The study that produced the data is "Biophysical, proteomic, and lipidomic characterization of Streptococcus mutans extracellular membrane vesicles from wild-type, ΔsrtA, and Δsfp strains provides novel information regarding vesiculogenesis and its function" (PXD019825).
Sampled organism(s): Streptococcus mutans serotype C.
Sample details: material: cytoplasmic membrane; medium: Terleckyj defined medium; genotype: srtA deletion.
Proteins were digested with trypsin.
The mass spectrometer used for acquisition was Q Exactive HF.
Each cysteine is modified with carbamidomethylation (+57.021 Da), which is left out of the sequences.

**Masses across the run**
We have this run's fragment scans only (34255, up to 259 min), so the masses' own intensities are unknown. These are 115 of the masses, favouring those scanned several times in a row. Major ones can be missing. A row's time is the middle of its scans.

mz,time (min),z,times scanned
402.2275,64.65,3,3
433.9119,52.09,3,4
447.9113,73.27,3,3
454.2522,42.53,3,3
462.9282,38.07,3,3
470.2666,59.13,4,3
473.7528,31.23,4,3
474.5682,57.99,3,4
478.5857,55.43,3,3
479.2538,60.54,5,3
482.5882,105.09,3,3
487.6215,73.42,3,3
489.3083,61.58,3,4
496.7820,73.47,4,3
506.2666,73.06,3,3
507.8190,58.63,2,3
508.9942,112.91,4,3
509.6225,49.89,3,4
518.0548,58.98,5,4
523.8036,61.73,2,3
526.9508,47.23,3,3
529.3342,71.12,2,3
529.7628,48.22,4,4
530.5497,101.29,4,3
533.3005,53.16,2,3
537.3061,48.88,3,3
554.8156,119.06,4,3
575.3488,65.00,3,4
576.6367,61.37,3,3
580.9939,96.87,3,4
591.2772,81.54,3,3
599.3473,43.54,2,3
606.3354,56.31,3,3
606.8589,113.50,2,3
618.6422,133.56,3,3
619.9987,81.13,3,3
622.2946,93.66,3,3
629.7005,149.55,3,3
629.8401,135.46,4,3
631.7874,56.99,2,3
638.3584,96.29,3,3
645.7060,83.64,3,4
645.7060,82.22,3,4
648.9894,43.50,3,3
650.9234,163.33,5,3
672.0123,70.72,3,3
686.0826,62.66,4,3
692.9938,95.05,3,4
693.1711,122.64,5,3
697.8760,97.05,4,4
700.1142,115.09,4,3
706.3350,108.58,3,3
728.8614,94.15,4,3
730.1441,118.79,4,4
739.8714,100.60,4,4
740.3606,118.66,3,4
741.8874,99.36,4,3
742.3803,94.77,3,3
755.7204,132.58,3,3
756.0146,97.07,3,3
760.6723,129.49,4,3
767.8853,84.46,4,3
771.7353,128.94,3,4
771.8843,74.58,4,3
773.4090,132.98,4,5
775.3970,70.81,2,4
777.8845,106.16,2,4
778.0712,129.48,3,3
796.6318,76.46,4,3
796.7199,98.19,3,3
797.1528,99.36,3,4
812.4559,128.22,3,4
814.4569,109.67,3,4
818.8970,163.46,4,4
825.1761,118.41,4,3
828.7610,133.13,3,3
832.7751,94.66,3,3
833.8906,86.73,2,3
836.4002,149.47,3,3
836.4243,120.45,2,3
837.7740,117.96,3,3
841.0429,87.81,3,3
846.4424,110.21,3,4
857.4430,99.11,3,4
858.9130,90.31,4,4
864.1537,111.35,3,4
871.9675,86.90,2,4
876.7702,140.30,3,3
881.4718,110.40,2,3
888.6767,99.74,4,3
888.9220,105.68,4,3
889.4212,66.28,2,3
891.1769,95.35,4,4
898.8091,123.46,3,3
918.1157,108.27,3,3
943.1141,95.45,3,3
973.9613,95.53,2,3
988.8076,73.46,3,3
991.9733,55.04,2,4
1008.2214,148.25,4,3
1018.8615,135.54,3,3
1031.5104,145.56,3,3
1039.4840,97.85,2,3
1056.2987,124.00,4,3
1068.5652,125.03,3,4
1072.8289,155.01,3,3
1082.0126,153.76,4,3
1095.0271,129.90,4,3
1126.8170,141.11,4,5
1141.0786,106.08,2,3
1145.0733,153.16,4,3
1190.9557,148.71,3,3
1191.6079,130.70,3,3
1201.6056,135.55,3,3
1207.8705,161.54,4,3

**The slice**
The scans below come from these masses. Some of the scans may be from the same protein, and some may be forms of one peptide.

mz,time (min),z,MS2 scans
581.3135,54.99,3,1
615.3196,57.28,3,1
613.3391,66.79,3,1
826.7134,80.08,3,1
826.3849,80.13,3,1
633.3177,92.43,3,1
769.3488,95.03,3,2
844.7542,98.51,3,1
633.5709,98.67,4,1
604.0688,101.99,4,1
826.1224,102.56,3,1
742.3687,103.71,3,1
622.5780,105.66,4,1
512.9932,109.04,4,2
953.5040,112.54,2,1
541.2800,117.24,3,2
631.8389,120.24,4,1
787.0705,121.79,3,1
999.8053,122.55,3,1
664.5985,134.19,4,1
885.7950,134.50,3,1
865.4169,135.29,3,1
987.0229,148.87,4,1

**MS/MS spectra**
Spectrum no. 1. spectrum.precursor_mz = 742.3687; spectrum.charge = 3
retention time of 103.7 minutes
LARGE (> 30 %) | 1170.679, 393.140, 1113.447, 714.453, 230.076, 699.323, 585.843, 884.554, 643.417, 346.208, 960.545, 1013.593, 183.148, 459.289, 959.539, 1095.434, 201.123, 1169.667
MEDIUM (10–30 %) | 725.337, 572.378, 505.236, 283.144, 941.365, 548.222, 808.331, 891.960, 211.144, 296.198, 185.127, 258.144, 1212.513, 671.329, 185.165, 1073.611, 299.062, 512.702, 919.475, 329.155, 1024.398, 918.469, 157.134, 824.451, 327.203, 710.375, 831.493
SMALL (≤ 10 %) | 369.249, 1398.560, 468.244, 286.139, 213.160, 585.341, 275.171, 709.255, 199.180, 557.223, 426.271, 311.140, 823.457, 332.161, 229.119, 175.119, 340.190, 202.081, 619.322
Rank 1: ESSNHGDVDTAVEGLAALIAQK 90%
From: DNA primase (dnaG, Q8DUS6)
Identified fragments: 275.17 y2 | 346.21 y3 | 459.29 y4 | 572.38 y5 | 643.42 y6 | 714.45 y7 | 884.55 y9 | 1013.59 y10 | 941.37 b9 | 1113.45 b11 | 557.22 b11(2+) | 1212.51 b12 | 1398.56 b14 | 258.14 y2-NH3 | 709.26 b7-H2O | 808.33 b8-H2O | 1024.40 b10-H2O | 512.70 b10-H2O(2+) | 1095.43 b11-H2O | 548.22 b11-H2O(2+) | 286.14 int. VEG | 369.25 int. LAAL | 426.27 int. LIAQ

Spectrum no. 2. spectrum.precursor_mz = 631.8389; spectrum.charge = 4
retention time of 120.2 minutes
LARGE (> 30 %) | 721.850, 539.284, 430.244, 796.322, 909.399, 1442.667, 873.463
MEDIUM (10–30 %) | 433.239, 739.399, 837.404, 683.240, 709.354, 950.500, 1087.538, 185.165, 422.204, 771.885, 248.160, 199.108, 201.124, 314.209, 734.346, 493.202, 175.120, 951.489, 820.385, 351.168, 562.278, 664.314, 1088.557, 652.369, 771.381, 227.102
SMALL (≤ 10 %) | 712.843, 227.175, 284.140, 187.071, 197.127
Rank 1: EGLSAVLSILVPEEHLQFEGQTK 90%
From: DNA topoisomerase 4 subunit B (parE, A0AAX1K4A9)
Identified fragments: 248.16 y2 | 433.24 y4 | 562.28 y5 | 709.35 y6 | 837.40 y7 | 950.50 y8 | 1087.54 y9 | 1442.67 y12 | 721.85 y12(2+) | 771.38 y13(2+) | 187.07 b2 | 820.39 y7-NH3 | 664.31 y11-H2O(2+) | 712.84 y12-H2O(2+) | 539.28 b6-H2O | 652.37 b7-H2O | 739.40 b8-H2O | 197.13 int. VP | 199.11 int. PE-CO | 201.12 int. LS | 227.10 int. PE | 227.18 int. IL | 314.21 int. LSI | 493.20 int. PEEH | 734.35 int. PEEHLQ | 771.89 y13(2+)+i

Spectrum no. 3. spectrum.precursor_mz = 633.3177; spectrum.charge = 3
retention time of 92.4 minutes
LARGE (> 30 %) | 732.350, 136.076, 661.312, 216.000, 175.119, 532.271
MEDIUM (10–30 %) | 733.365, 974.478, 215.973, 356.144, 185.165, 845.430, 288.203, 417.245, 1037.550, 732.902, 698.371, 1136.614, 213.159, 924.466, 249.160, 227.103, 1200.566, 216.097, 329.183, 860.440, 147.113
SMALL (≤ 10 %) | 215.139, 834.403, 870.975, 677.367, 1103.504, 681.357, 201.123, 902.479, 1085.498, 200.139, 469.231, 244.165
Rank 1: VLEENLPEEIAEDEIR 99%
From: DNA primase (dnaG, Q8DUS6)
Identified fragments: 175.12 y1 | 288.20 y2 | 417.25 y3 | 532.27 y4 | 661.31 y5 | 732.35 y6 | 845.43 y7 | 974.48 y8 | 1103.50 y9 | 1200.57 y10 | 213.16 b2 | 698.37 b6 | 924.47 b8 | 1085.50 y9-H2O | 185.17 a2 | 227.10 int. PE | 356.14 int. PEE | 469.23 int. LPEE

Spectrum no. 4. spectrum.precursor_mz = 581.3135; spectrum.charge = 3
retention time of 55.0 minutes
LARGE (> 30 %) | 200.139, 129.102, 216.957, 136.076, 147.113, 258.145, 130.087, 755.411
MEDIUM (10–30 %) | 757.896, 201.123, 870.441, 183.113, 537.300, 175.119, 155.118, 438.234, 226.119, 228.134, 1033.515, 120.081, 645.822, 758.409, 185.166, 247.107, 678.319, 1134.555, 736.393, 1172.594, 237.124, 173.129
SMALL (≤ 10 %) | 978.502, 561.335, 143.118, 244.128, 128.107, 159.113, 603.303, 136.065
Rank 1: NIDKVAHDLAQVYQK 90%
From: Glycosyltransferase (IGS65_000790, A0AAX1K2N6)
Identified fragments: 147.11 y1 | 438.23 y3 | 537.30 y4 | 736.39 y6 | 1172.59 y10 | 757.90 y13(2+) | 228.13 b2 | 603.30 b11(2+) | 129.10 y1-H2O | 130.09 y1-NH3 | 258.15 y2-NH3 | 200.14 a2 | 244.13 int. DK | 136.08 imm Y

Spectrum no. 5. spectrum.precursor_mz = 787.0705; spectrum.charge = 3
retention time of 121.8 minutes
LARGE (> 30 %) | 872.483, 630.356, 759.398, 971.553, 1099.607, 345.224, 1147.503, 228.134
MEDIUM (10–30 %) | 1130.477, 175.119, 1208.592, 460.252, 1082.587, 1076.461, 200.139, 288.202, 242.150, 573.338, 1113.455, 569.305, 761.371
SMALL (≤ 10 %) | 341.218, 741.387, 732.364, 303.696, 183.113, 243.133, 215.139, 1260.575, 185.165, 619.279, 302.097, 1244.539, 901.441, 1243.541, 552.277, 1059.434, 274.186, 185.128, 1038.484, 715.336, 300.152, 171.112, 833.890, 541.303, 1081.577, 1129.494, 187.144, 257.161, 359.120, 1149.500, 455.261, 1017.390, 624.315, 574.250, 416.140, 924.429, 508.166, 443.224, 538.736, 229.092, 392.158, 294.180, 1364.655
Rank 1: ININNYNDDAIQVLEGLDAVR 99%
From: DNA topoisomerase 4 subunit B (parE, A0AAX1K4A9)
Identified fragments: 175.12 y1 | 274.19 y2 | 345.22 y3 | 460.25 y4 | 573.34 y5 | 630.36 y6 | 759.40 y7 | 872.48 y8 | 971.55 y9 | 1099.61 y10 | 228.13 b2 | 341.22 b3 | 455.26 b4 | 569.31 b5 | 732.36 b6 | 1076.46 b9 | 1147.50 b10 | 1260.58 b11 | 257.16 y2-NH3 | 443.22 y4-NH3 | 741.39 y7-H2O | 1082.59 y10-NH3 | 541.30 y10-H2O(2+) | 552.28 b5-NH3 | 715.34 b6-NH3 | 1059.43 b9-NH3 | 1129.49 b10-H2O | 1130.48 b10-NH3 | 1243.54 b11-NH3 | 200.14 a2 | 171.11 int. GL | 185.13 int. AI | 215.14 int. LE-CO | 229.09 int. NN | 242.15 int. IQ | 243.13 int. LE | 300.15 int. DAI | 302.10 int. DDA | 392.16 int. NNY | 416.14 int. NDDA | 508.17 int. YNDD | 1244.54 b11-NH3+i

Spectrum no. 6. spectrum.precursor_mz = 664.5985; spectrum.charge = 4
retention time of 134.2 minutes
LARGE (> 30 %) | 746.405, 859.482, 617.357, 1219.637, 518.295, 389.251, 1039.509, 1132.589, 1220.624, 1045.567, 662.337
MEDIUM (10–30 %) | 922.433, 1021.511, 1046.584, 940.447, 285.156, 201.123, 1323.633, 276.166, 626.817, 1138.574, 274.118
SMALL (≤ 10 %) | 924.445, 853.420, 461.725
Rank 1: TSGGLHGVGSSVVNALSSWLEVEITR 99%
From: DNA topoisomerase 4 subunit B (parE, A0AAX1K4A9)
Identified fragments: 276.17 y2 | 389.25 y3 | 518.30 y4 | 617.36 y5 | 746.41 y6 | 859.48 y7 | 1045.57 y8 | 1132.59 y9 | 1219.64 y10 | 853.42 b10 | 940.45 b11 | 1039.51 b12 | 1138.57 b13 | 626.82 b14(2+) | 662.34 b15(2+) | 922.43 b11-H2O | 461.73 b11-H2O(2+) | 1021.51 b12-H2O | 201.12 int. LS | 274.12 int. SW | 285.16 int. VNA

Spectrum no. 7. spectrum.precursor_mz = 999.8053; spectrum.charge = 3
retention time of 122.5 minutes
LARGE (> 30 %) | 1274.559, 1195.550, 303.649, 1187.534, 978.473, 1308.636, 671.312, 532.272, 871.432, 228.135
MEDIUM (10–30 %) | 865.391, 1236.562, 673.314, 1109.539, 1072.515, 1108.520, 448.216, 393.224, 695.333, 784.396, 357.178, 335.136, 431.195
Rank 1: KYDEDTIINSGLFNLSDSNSIYDAFR 90%
From: DNA primase (dnaG, Q8DUS6)
Identified fragments: 393.22 y3 | 671.31 y5 | 784.40 y6 | 871.43 y7 | 1072.52 y9 | 1187.53 y10 | 1274.56 y11 | 865.39 b7 | 978.47 b8 | 1236.56 b11 | 228.14 int. IN

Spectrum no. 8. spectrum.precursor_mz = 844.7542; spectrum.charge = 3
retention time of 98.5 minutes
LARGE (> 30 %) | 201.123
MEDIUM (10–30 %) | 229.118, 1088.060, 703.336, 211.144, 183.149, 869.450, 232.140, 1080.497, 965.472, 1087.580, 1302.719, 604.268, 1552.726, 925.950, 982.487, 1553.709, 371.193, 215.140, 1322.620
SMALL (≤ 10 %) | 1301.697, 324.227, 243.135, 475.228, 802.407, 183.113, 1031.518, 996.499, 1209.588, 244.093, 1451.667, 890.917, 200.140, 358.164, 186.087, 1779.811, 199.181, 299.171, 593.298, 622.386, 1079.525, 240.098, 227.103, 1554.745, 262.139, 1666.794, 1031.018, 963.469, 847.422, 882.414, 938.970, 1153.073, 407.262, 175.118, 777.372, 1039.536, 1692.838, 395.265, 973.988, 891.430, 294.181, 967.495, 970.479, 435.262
Rank 1: DIEPLLANLTEN[Deamidated]KDYVVEQDGR 20%; DIEPLLAN[Deamidated]LTENKDYVVEQDGR 15%; DIEPLLANLTENKDYVVEQDGR at M+1 5%
From: 2,3,4,5-tetrahydropyridine-2,6-dicarboxylate N-acetyltransferase (dapH, Q8DVY7), if the peptide is right
Identified fragments for the leading candidate: 175.12 y1 | 232.14 y2 | 475.23 y4 | 604.27 y5 | 703.34 y6 | 802.41 y7 | 965.47 y8 | 1080.50 y9 | 1553.71 y13 | 1666.79 y14 | 890.92 y15(2+) | 1039.54 y18(2+) | 1088.06 y19(2+) | 229.12 b2 | 358.16 b3 | 882.41 y15-NH3(2+) | 973.99 y17-H2O(2+) | 1031.02 y18-NH3(2+) | 1079.53 y19-NH3(2+) | 201.12 a2 | 183.15 int. PL-CO | 186.09 int. AN | 211.14 int. PL | 215.14 int. LT | 227.10 int. EP | 243.14 int. IE | 244.09 int. QD | 299.17 int. LAN | 324.23 int. PLL | 395.27 int. PLLA

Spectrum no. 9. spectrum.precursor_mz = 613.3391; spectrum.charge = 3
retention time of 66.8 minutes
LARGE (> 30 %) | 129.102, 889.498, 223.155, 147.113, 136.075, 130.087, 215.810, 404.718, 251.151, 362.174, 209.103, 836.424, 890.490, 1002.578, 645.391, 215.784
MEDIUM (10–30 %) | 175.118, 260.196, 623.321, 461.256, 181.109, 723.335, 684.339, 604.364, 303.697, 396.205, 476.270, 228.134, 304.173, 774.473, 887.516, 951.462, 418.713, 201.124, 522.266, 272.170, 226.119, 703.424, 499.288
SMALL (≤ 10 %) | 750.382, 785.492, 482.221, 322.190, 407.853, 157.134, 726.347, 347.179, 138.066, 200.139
Rank 1: HINKDDIIDAVKESLK 99%
From: Transcription termination/antitermination protein NusA (nusA, A0AAX1K075)
Identified fragments: 147.11 y1 | 260.20 y2 | 476.27 y4 | 604.36 y5 | 703.42 y6 | 774.47 y7 | 889.50 y8 | 1002.58 y9 | 251.15 b2 | 723.34 b6 | 362.17 b6(2+) | 836.42 b7 | 418.71 b7(2+) | 129.10 y1-H2O | 130.09 y1-NH3 | 347.18 b3-H2O | 223.16 a2 | 200.14 int. IN-CO | 201.12 int. SL | 228.13 int. IN

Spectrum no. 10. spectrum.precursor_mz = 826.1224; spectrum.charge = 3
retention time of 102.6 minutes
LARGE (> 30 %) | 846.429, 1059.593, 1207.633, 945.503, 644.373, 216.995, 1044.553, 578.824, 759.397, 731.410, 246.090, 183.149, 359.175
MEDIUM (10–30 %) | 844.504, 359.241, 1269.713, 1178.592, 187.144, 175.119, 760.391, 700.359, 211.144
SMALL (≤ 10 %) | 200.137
Rank 1: RLIAGYGITNPIYVVSN[Deamidated]GIDLAR 99%
From: Glycosyltransferase (IGS65_000790, A0AAX1K2N6)
Identified fragments: 175.12 y1 | 359.24 y3 | 644.37 y6 | 759.40 y7 | 846.43 y8 | 945.50 y9 | 1044.55 y10 | 1207.63 y11 | 731.41 b7 | 844.50 b8 | 1059.59 b10 | 578.82 b11(2+) | 1269.71 b12 | 183.15 int. PI-CO | 211.14 int. PI

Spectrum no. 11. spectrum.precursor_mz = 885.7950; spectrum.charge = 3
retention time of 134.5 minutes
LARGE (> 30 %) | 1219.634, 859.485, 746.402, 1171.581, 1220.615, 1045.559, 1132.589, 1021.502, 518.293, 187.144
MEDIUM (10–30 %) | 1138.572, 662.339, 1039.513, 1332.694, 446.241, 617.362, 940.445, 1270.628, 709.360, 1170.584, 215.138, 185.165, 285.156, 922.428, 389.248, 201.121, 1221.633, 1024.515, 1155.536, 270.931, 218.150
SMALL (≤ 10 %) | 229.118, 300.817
The same neutral mass as scan 6, in a different charge state and at about the same time. The peaks in common include that scan's y3, y4, y5, y6, y7, y8, y9 and y10.
Rank 1: TSGGLHGVGSSVVNALSSWLEVEITR 99%
From: DNA topoisomerase 4 subunit B (parE, A0AAX1K4A9)
Identified fragments: 389.25 y3 | 518.29 y4 | 617.36 y5 | 746.40 y6 | 859.49 y7 | 1045.56 y8 | 1132.59 y9 | 1219.63 y10 | 1332.69 y11 | 709.36 b8 | 940.45 b11 | 1039.51 b12 | 1138.57 b13 | 662.34 b15(2+) | 922.43 b11-H2O | 1021.50 b12-H2O | 187.14 int. IT-CO | 201.12 int. LS | 215.14 int. IT | 229.12 int. EV | 285.16 int. VNA

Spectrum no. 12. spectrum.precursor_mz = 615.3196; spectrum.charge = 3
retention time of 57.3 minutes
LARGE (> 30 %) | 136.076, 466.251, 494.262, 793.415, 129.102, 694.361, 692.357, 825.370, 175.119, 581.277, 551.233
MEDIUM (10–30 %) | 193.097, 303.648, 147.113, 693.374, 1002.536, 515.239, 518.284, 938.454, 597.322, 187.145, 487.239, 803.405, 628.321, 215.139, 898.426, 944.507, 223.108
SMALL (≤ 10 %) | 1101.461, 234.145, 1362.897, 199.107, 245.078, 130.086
Rank 1: FYKEADAIITPTPYSK 99%
From: Glycosyltransferase (IGS65_000790, A0AAX1K2N6)
Identified fragments: 147.11 y1 | 234.15 y2 | 199.11 y3(2+) | 494.26 y4 | 692.36 y6 | 793.42 y7 | 825.37 b7 | 938.45 b8 | 129.10 y1-H2O | 130.09 y1-NH3 | 1002.54 y9-NH3 | 694.36 y13-H2O(2+) | 187.15 int. IT-CO | 215.14 int. IT | 136.08 imm Y

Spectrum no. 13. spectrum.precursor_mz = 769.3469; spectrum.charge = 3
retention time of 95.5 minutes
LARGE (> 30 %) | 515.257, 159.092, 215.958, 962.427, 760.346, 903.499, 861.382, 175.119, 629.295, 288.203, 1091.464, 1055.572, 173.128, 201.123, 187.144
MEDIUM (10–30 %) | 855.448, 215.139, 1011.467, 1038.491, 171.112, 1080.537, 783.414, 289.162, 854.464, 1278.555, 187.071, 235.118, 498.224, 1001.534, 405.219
Rank 1: GLGEMNADQLWETTMNPENR 90%
From: DNA topoisomerase 4 subunit B (parE, A0AAX1K4A9)
Identified fragments: 175.12 y1 | 289.16 y2 | 515.26 y4 | 629.30 y5 | 760.35 y6 | 861.38 y7 | 962.43 y8 | 1091.46 y9 | 171.11 b2 | 498.22 y4-NH3 | 1011.47 b10-H2O | 187.07 int. GE | 159.09 imm W

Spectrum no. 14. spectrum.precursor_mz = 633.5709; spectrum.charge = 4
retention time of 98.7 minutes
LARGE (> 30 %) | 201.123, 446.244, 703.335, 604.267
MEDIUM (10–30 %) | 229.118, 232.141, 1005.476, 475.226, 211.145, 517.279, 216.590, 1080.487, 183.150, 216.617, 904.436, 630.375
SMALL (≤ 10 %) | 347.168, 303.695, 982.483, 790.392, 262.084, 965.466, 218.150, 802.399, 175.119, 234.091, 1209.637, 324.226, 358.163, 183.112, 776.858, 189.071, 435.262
Rank 1: DIEPLLANLTENKDYVVEQDGR 99%
From: 2,3,4,5-tetrahydropyridine-2,6-dicarboxylate N-acetyltransferase (dapH, Q8DVY7)
Identified fragments: 175.12 y1 | 232.14 y2 | 347.17 y3 | 475.23 y4 | 604.27 y5 | 703.34 y6 | 802.40 y7 | 965.47 y8 | 1080.49 y9 | 776.86 y13(2+) | 982.48 y17(2+) | 229.12 b2 | 358.16 b3 | 1209.64 b11 | 201.12 a2 | 183.15 int. PL-CO | 211.15 int. PL | 324.23 int. PLL

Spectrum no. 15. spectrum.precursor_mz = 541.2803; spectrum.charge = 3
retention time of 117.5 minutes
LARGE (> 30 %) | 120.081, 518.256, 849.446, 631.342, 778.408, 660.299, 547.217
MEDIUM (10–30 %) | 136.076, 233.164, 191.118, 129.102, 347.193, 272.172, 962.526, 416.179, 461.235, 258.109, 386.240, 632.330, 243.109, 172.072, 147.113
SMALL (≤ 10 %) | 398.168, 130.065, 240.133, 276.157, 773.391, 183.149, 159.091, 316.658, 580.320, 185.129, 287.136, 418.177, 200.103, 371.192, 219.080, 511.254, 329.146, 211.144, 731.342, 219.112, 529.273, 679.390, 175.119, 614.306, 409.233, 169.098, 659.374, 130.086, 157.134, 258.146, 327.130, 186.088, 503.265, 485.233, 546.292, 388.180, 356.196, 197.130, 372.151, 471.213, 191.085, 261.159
Rank 1: MSAQEIIAFIGNAEK 99%
From: 2,3,4,5-tetrahydropyridine-2,6-dicarboxylate N-acetyltransferase (dapH, Q8DVY7)
Identified fragments: 147.11 y1 | 276.16 y2 | 347.19 y3 | 461.24 y4 | 518.26 y5 | 631.34 y6 | 778.41 y7 | 849.45 y8 | 962.53 y9 | 219.08 b2 | 418.18 b4 | 547.22 b5 | 660.30 b6 | 773.39 b7 | 129.10 y1-H2O | 130.09 y1-NH3 | 258.15 y2-H2O | 614.31 y6-NH3 | 191.09 a2 | 157.13 int. IA-CO | 172.07 int. GN | 185.13 int. IA | 186.09 int. NA | 191.12 int. AF-CO | 200.10 int. AQ | 219.11 int. AF | 233.16 int. FI-CO | 243.11 int. GNA | 258.11 int. QE | 261.16 int. FI | 287.14 int. SAQ | 329.15 int. AQE | 356.20 int. IGNA | 371.19 int. QEI | 372.15 int. GNAE | 416.18 int. SAQE | 120.08 imm F

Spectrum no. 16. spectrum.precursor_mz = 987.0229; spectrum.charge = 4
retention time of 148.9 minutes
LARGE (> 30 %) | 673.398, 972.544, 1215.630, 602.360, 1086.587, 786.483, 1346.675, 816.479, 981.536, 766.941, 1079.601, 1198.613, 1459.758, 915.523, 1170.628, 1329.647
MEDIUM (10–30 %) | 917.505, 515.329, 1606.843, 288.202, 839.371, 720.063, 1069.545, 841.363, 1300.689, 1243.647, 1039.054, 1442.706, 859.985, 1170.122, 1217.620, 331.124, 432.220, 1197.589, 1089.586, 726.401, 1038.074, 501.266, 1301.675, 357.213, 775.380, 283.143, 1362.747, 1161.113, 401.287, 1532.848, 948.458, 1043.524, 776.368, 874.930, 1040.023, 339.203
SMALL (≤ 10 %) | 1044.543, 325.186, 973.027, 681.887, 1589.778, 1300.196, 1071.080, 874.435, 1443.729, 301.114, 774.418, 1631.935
Rank 1: DKLGSPLARPIVDGLVSDQLTYFLMENGELASNLIR 99%
From: DNA topoisomerase 4 subunit B (parE, A0AAX1K4A9)
Identified fragments: 288.20 y2 | 401.29 y3 | 515.33 y4 | 602.36 y5 | 673.40 y6 | 786.48 y7 | 915.52 y8 | 972.54 y9 | 1086.59 y10 | 1215.63 y11 | 1346.68 y12 | 1459.76 y13 | 357.21 b3 | 501.27 b5 | 681.89 b13(2+) | 766.94 b15(2+) | 1631.94 b16 | 816.48 b16(2+) | 859.99 b17(2+) | 917.51 b18(2+) | 981.54 b19(2+) | 1038.07 b20(2+) | 1170.12 b22(2+) | 1300.20 b24(2+) | 1198.61 y11-NH3 | 1329.65 y12-NH3 | 1589.78 y14-NH3 | 339.20 b3-H2O | 973.03 b19-NH3(2+) | 1079.60 b21-H2O(2+) | 1161.11 b22-H2O(2+) | 301.11 int. ENG | 331.12 int. SDQ | 1170.63 b22(2+)+i | 1300.69 b24(2+)+i

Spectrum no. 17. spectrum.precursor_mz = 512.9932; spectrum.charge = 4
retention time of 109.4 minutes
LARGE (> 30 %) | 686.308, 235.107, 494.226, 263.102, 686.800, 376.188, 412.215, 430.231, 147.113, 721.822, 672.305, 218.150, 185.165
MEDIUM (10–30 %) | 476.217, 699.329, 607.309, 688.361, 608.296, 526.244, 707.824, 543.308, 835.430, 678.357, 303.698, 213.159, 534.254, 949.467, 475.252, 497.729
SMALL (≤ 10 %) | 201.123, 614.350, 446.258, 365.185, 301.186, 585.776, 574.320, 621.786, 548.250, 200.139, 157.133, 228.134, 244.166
Rank 1: unidentified

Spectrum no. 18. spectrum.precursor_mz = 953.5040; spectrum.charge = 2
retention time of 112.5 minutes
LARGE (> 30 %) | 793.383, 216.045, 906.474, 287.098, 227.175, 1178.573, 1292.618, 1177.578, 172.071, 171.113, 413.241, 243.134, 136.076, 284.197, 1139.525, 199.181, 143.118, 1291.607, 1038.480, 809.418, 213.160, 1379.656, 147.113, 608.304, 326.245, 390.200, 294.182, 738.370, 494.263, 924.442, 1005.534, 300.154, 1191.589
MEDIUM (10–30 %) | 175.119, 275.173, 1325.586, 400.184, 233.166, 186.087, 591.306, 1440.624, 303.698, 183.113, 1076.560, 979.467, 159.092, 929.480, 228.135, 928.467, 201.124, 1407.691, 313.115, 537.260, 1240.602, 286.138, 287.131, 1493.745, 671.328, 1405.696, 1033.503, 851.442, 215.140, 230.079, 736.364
Rank 1: GIIELSTDAVIGQAFDAGK at M+1 99%
From: DUF4479 and tRNA-binding domain-containing protein (IGS65_008790, A0AAX1K243)
Identified fragments: 147.11 y1 | 275.17 y3 | 390.20 y4 | 537.26 y5 | 608.30 y6 | 736.36 y7 | 793.38 y8 | 906.47 y9 | 1005.53 y10 | 1076.56 y11 | 1191.59 y12 | 1379.66 y14 | 171.11 b2 | 284.20 b3 | 413.24 b4 | 494.26 y10-H2O(2+) | 738.37 y15-NH3(2+) | 143.12 a2 | 286.14 int. DAV

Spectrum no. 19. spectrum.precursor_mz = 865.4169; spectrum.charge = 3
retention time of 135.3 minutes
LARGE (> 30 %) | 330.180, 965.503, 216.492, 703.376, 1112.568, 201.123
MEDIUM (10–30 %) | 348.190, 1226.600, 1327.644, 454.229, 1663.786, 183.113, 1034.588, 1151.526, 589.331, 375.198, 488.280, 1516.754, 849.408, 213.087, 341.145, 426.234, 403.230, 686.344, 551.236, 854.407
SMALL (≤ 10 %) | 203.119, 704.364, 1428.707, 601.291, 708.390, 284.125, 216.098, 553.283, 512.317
Rank 1: VTFMPDAGIFSTTNFVYNTIAER 90%
From: DNA topoisomerase 4 subunit B (parE, A0AAX1K4A9)
Identified fragments: 375.20 y3 | 488.28 y4 | 589.33 y5 | 703.38 y6 | 965.50 y8 | 1112.57 y9 | 1226.60 y10 | 1327.64 y11 | 1428.71 y12 | 201.12 b2 | 348.19 b3 | 686.34 y6-NH3 | 849.41 y7-NH3 | 183.11 b2-H2O | 330.18 b3-H2O | 213.09 int. PD | 216.10 int. TN | 284.13 int. PDA | 341.15 int. PDAG | 454.23 int. PDAGI

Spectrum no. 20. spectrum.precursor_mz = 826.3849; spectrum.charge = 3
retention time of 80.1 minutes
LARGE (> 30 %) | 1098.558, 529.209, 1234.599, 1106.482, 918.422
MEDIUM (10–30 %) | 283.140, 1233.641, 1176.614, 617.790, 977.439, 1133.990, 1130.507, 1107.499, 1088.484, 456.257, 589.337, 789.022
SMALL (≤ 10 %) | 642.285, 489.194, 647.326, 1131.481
Rank 1: IPGQMDPDEFIKENSEEELEK 90%
From: DNA primase (dnaG, Q8DUS6)
Identified fragments: 647.33 y5 | 977.44 y8 | 1106.48 y9 | 1234.60 y10 | 617.79 y10(2+) | 918.42 y15(2+) | 1133.99 y19(2+) | 642.29 b6 | 1088.48 y9-H2O | 283.14 int. PGQ | 489.19 int. PDEF | 529.21 int. PGQMD

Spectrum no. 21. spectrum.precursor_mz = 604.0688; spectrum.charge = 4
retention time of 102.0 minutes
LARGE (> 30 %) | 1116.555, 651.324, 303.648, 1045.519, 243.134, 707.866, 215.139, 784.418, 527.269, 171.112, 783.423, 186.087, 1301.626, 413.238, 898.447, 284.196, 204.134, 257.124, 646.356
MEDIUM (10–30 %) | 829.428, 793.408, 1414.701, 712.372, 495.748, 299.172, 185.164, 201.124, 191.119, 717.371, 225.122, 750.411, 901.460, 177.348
Rank 1: GIIELSTDAVIGQAFDAGKHWKG 99%
From: DUF4479 and tRNA-binding domain-containing protein (IGS65_008790, A0AAX1K243)
Identified fragments: 204.13 y2 | 527.27 y4 | 783.42 y7 | 898.45 y8 | 1045.52 y9 | 1116.56 y10 | 1301.63 y12 | 651.32 y12(2+) | 707.87 y13(2+) | 171.11 b2 | 284.20 b3 | 413.24 b4 | 829.43 b8 | 186.09 int. GQ | 201.12 int. LS | 215.14 int. IE-CO | 225.12 int. IE-H2O | 243.13 int. IE | 257.12 int. GQA | 299.17 int. IGQ

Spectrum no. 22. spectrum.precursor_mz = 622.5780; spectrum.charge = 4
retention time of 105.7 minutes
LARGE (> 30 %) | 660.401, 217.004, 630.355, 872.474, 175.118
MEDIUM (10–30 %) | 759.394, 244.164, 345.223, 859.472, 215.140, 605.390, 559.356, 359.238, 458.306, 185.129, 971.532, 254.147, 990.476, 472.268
Relative to scan 5, this peptide measures about 128.09 Da heavier. Recurring here: scan 5's y1, y3, y6, y7 and y8.
Rank 1: KININNYNDDAIQVLEGLDAVR 60%
From: DNA topoisomerase 4 subunit B (parE, A0AAX1K4A9), if the peptide is right
Identified fragments: 175.12 y1 | 345.22 y3 | 630.36 y6 | 759.39 y7 | 872.47 y8
Probable second peptide in the scan: SKPHVNIGTIGHVDHGKTTLTAAITTVLAR [z=5] - 359.24 y3 | 458.31 y4 | 559.36 y5 | 660.40 y6

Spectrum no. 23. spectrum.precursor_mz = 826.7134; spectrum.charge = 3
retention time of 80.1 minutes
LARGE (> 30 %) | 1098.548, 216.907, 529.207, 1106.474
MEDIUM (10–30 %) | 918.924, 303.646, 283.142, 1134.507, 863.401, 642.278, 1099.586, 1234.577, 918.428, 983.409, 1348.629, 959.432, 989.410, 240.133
Rank 1: IPGQ[Deamidated]MDPDEFIKENSEEELEK 45%; IPGQMDPDEFIKENSEEELEK at M+1 10%; IPGQMDPDEFIKEN[Deamidated]SEEELEK 10%
From: DNA primase (dnaG, Q8DUS6), if the peptide is right
Identified fragments for the leading candidate: 863.40 y7 | 1106.47 y9 | 1234.58 y10 | 918.43 y15(2+) | 1134.51 y19(2+) | 959.43 y8-H2O | 918.92 y15(2+)+i

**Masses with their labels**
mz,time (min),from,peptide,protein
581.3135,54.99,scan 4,NIDKVAHDLAQVYQK,Glycosyltransferase (A0AAX1K2N6)
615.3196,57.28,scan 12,FYKEADAIITPTPYSK,Glycosyltransferase (A0AAX1K2N6)
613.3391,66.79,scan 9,HINKDDIIDAVKESLK,nusA
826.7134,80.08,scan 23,IPGQ[Deamidated]MDPDEFIKENSEEELEK (only a guess),"dnaG, if the peptide is right"
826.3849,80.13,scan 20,IPGQMDPDEFIKENSEEELEK,dnaG
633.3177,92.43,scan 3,VLEENLPEEIAEDEIR,dnaG
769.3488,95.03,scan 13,GLGEMNADQLWETTMNPENR,parE
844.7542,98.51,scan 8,DIEPLLANLTEN[Deamidated]KDYVVEQDGR (only a guess),"dapH, if the peptide is right"
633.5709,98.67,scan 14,DIEPLLANLTENKDYVVEQDGR,dapH
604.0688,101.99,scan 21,GIIELSTDAVIGQAFDAGKHWKG,DUF4479 and tRNA-binding domain-containing protein (A0AAX1K243)
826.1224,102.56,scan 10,RLIAGYGITNPIYVVSN[Deamidated]GIDLAR,Glycosyltransferase (A0AAX1K2N6)
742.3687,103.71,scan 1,ESSNHGDVDTAVEGLAALIAQK,dnaG
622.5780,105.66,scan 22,KININNYNDDAIQVLEGLDAVR (uncertain),"parE, if the peptide is right"
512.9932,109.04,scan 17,unknown,-
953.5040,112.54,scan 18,GIIELSTDAVIGQAFDAGK at M+1,DUF4479 and tRNA-binding domain-containing protein (A0AAX1K243)
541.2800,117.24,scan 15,MSAQEIIAFIGNAEK,dapH
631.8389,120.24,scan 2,EGLSAVLSILVPEEHLQFEGQTK,parE
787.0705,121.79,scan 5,ININNYNDDAIQVLEGLDAVR,parE
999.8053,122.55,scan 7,KYDEDTIINSGLFNLSDSNSIYDAFR,dnaG
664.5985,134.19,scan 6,TSGGLHGVGSSVVNALSSWLEVEITR,parE
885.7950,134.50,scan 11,TSGGLHGVGSSVVNALSSWLEVEITR,parE
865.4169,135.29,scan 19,VTFMPDAGIFSTTNFVYNTIAER,parE
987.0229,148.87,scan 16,DKLGSPLARPIVDGLVSDQLTYFLMENGELASNLIR,parE

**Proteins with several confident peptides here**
- Scans 1, 3, 7 and 20: 4 peptides of DNA primase (dnaG, Q8DUS6). These scans cover residues 173-198, 337-357, 528-543 and 567-588 of its 592 residues. Scan 23 may belong here too.
- Scans 2, 5, 6, 11, 13, 16 and 19: 6 peptides of DNA topoisomerase 4 subunit B (parE, A0AAX1K4A9). These scans cover residues 6-26, 115-140, 174-196, 324-382 and 584-603 of its 649 residues. Scan 22 may belong here too.
- Scans 4, 10 and 12: 3 peptides of Glycosyltransferase (IGS65_000790, A0AAX1K2N6). These scans cover residues 102-140 and 314-328 of its 332 residues.
- Scans 14 and 15: 2 peptides of 2,3,4,5-tetrahydropyridine-2,6-dicarboxylate N-acetyltransferase (dapH, Q8DVY7). These scans cover residues 6-20 and 53-74 of its 232 residues. Scan 8 may belong here too.
- Scans 18 and 21: 2 peptides of DUF4479 and tRNA-binding domain-containing protein (IGS65_008790, A0AAX1K243). These scans cover residues 186-208 of its 208 residues.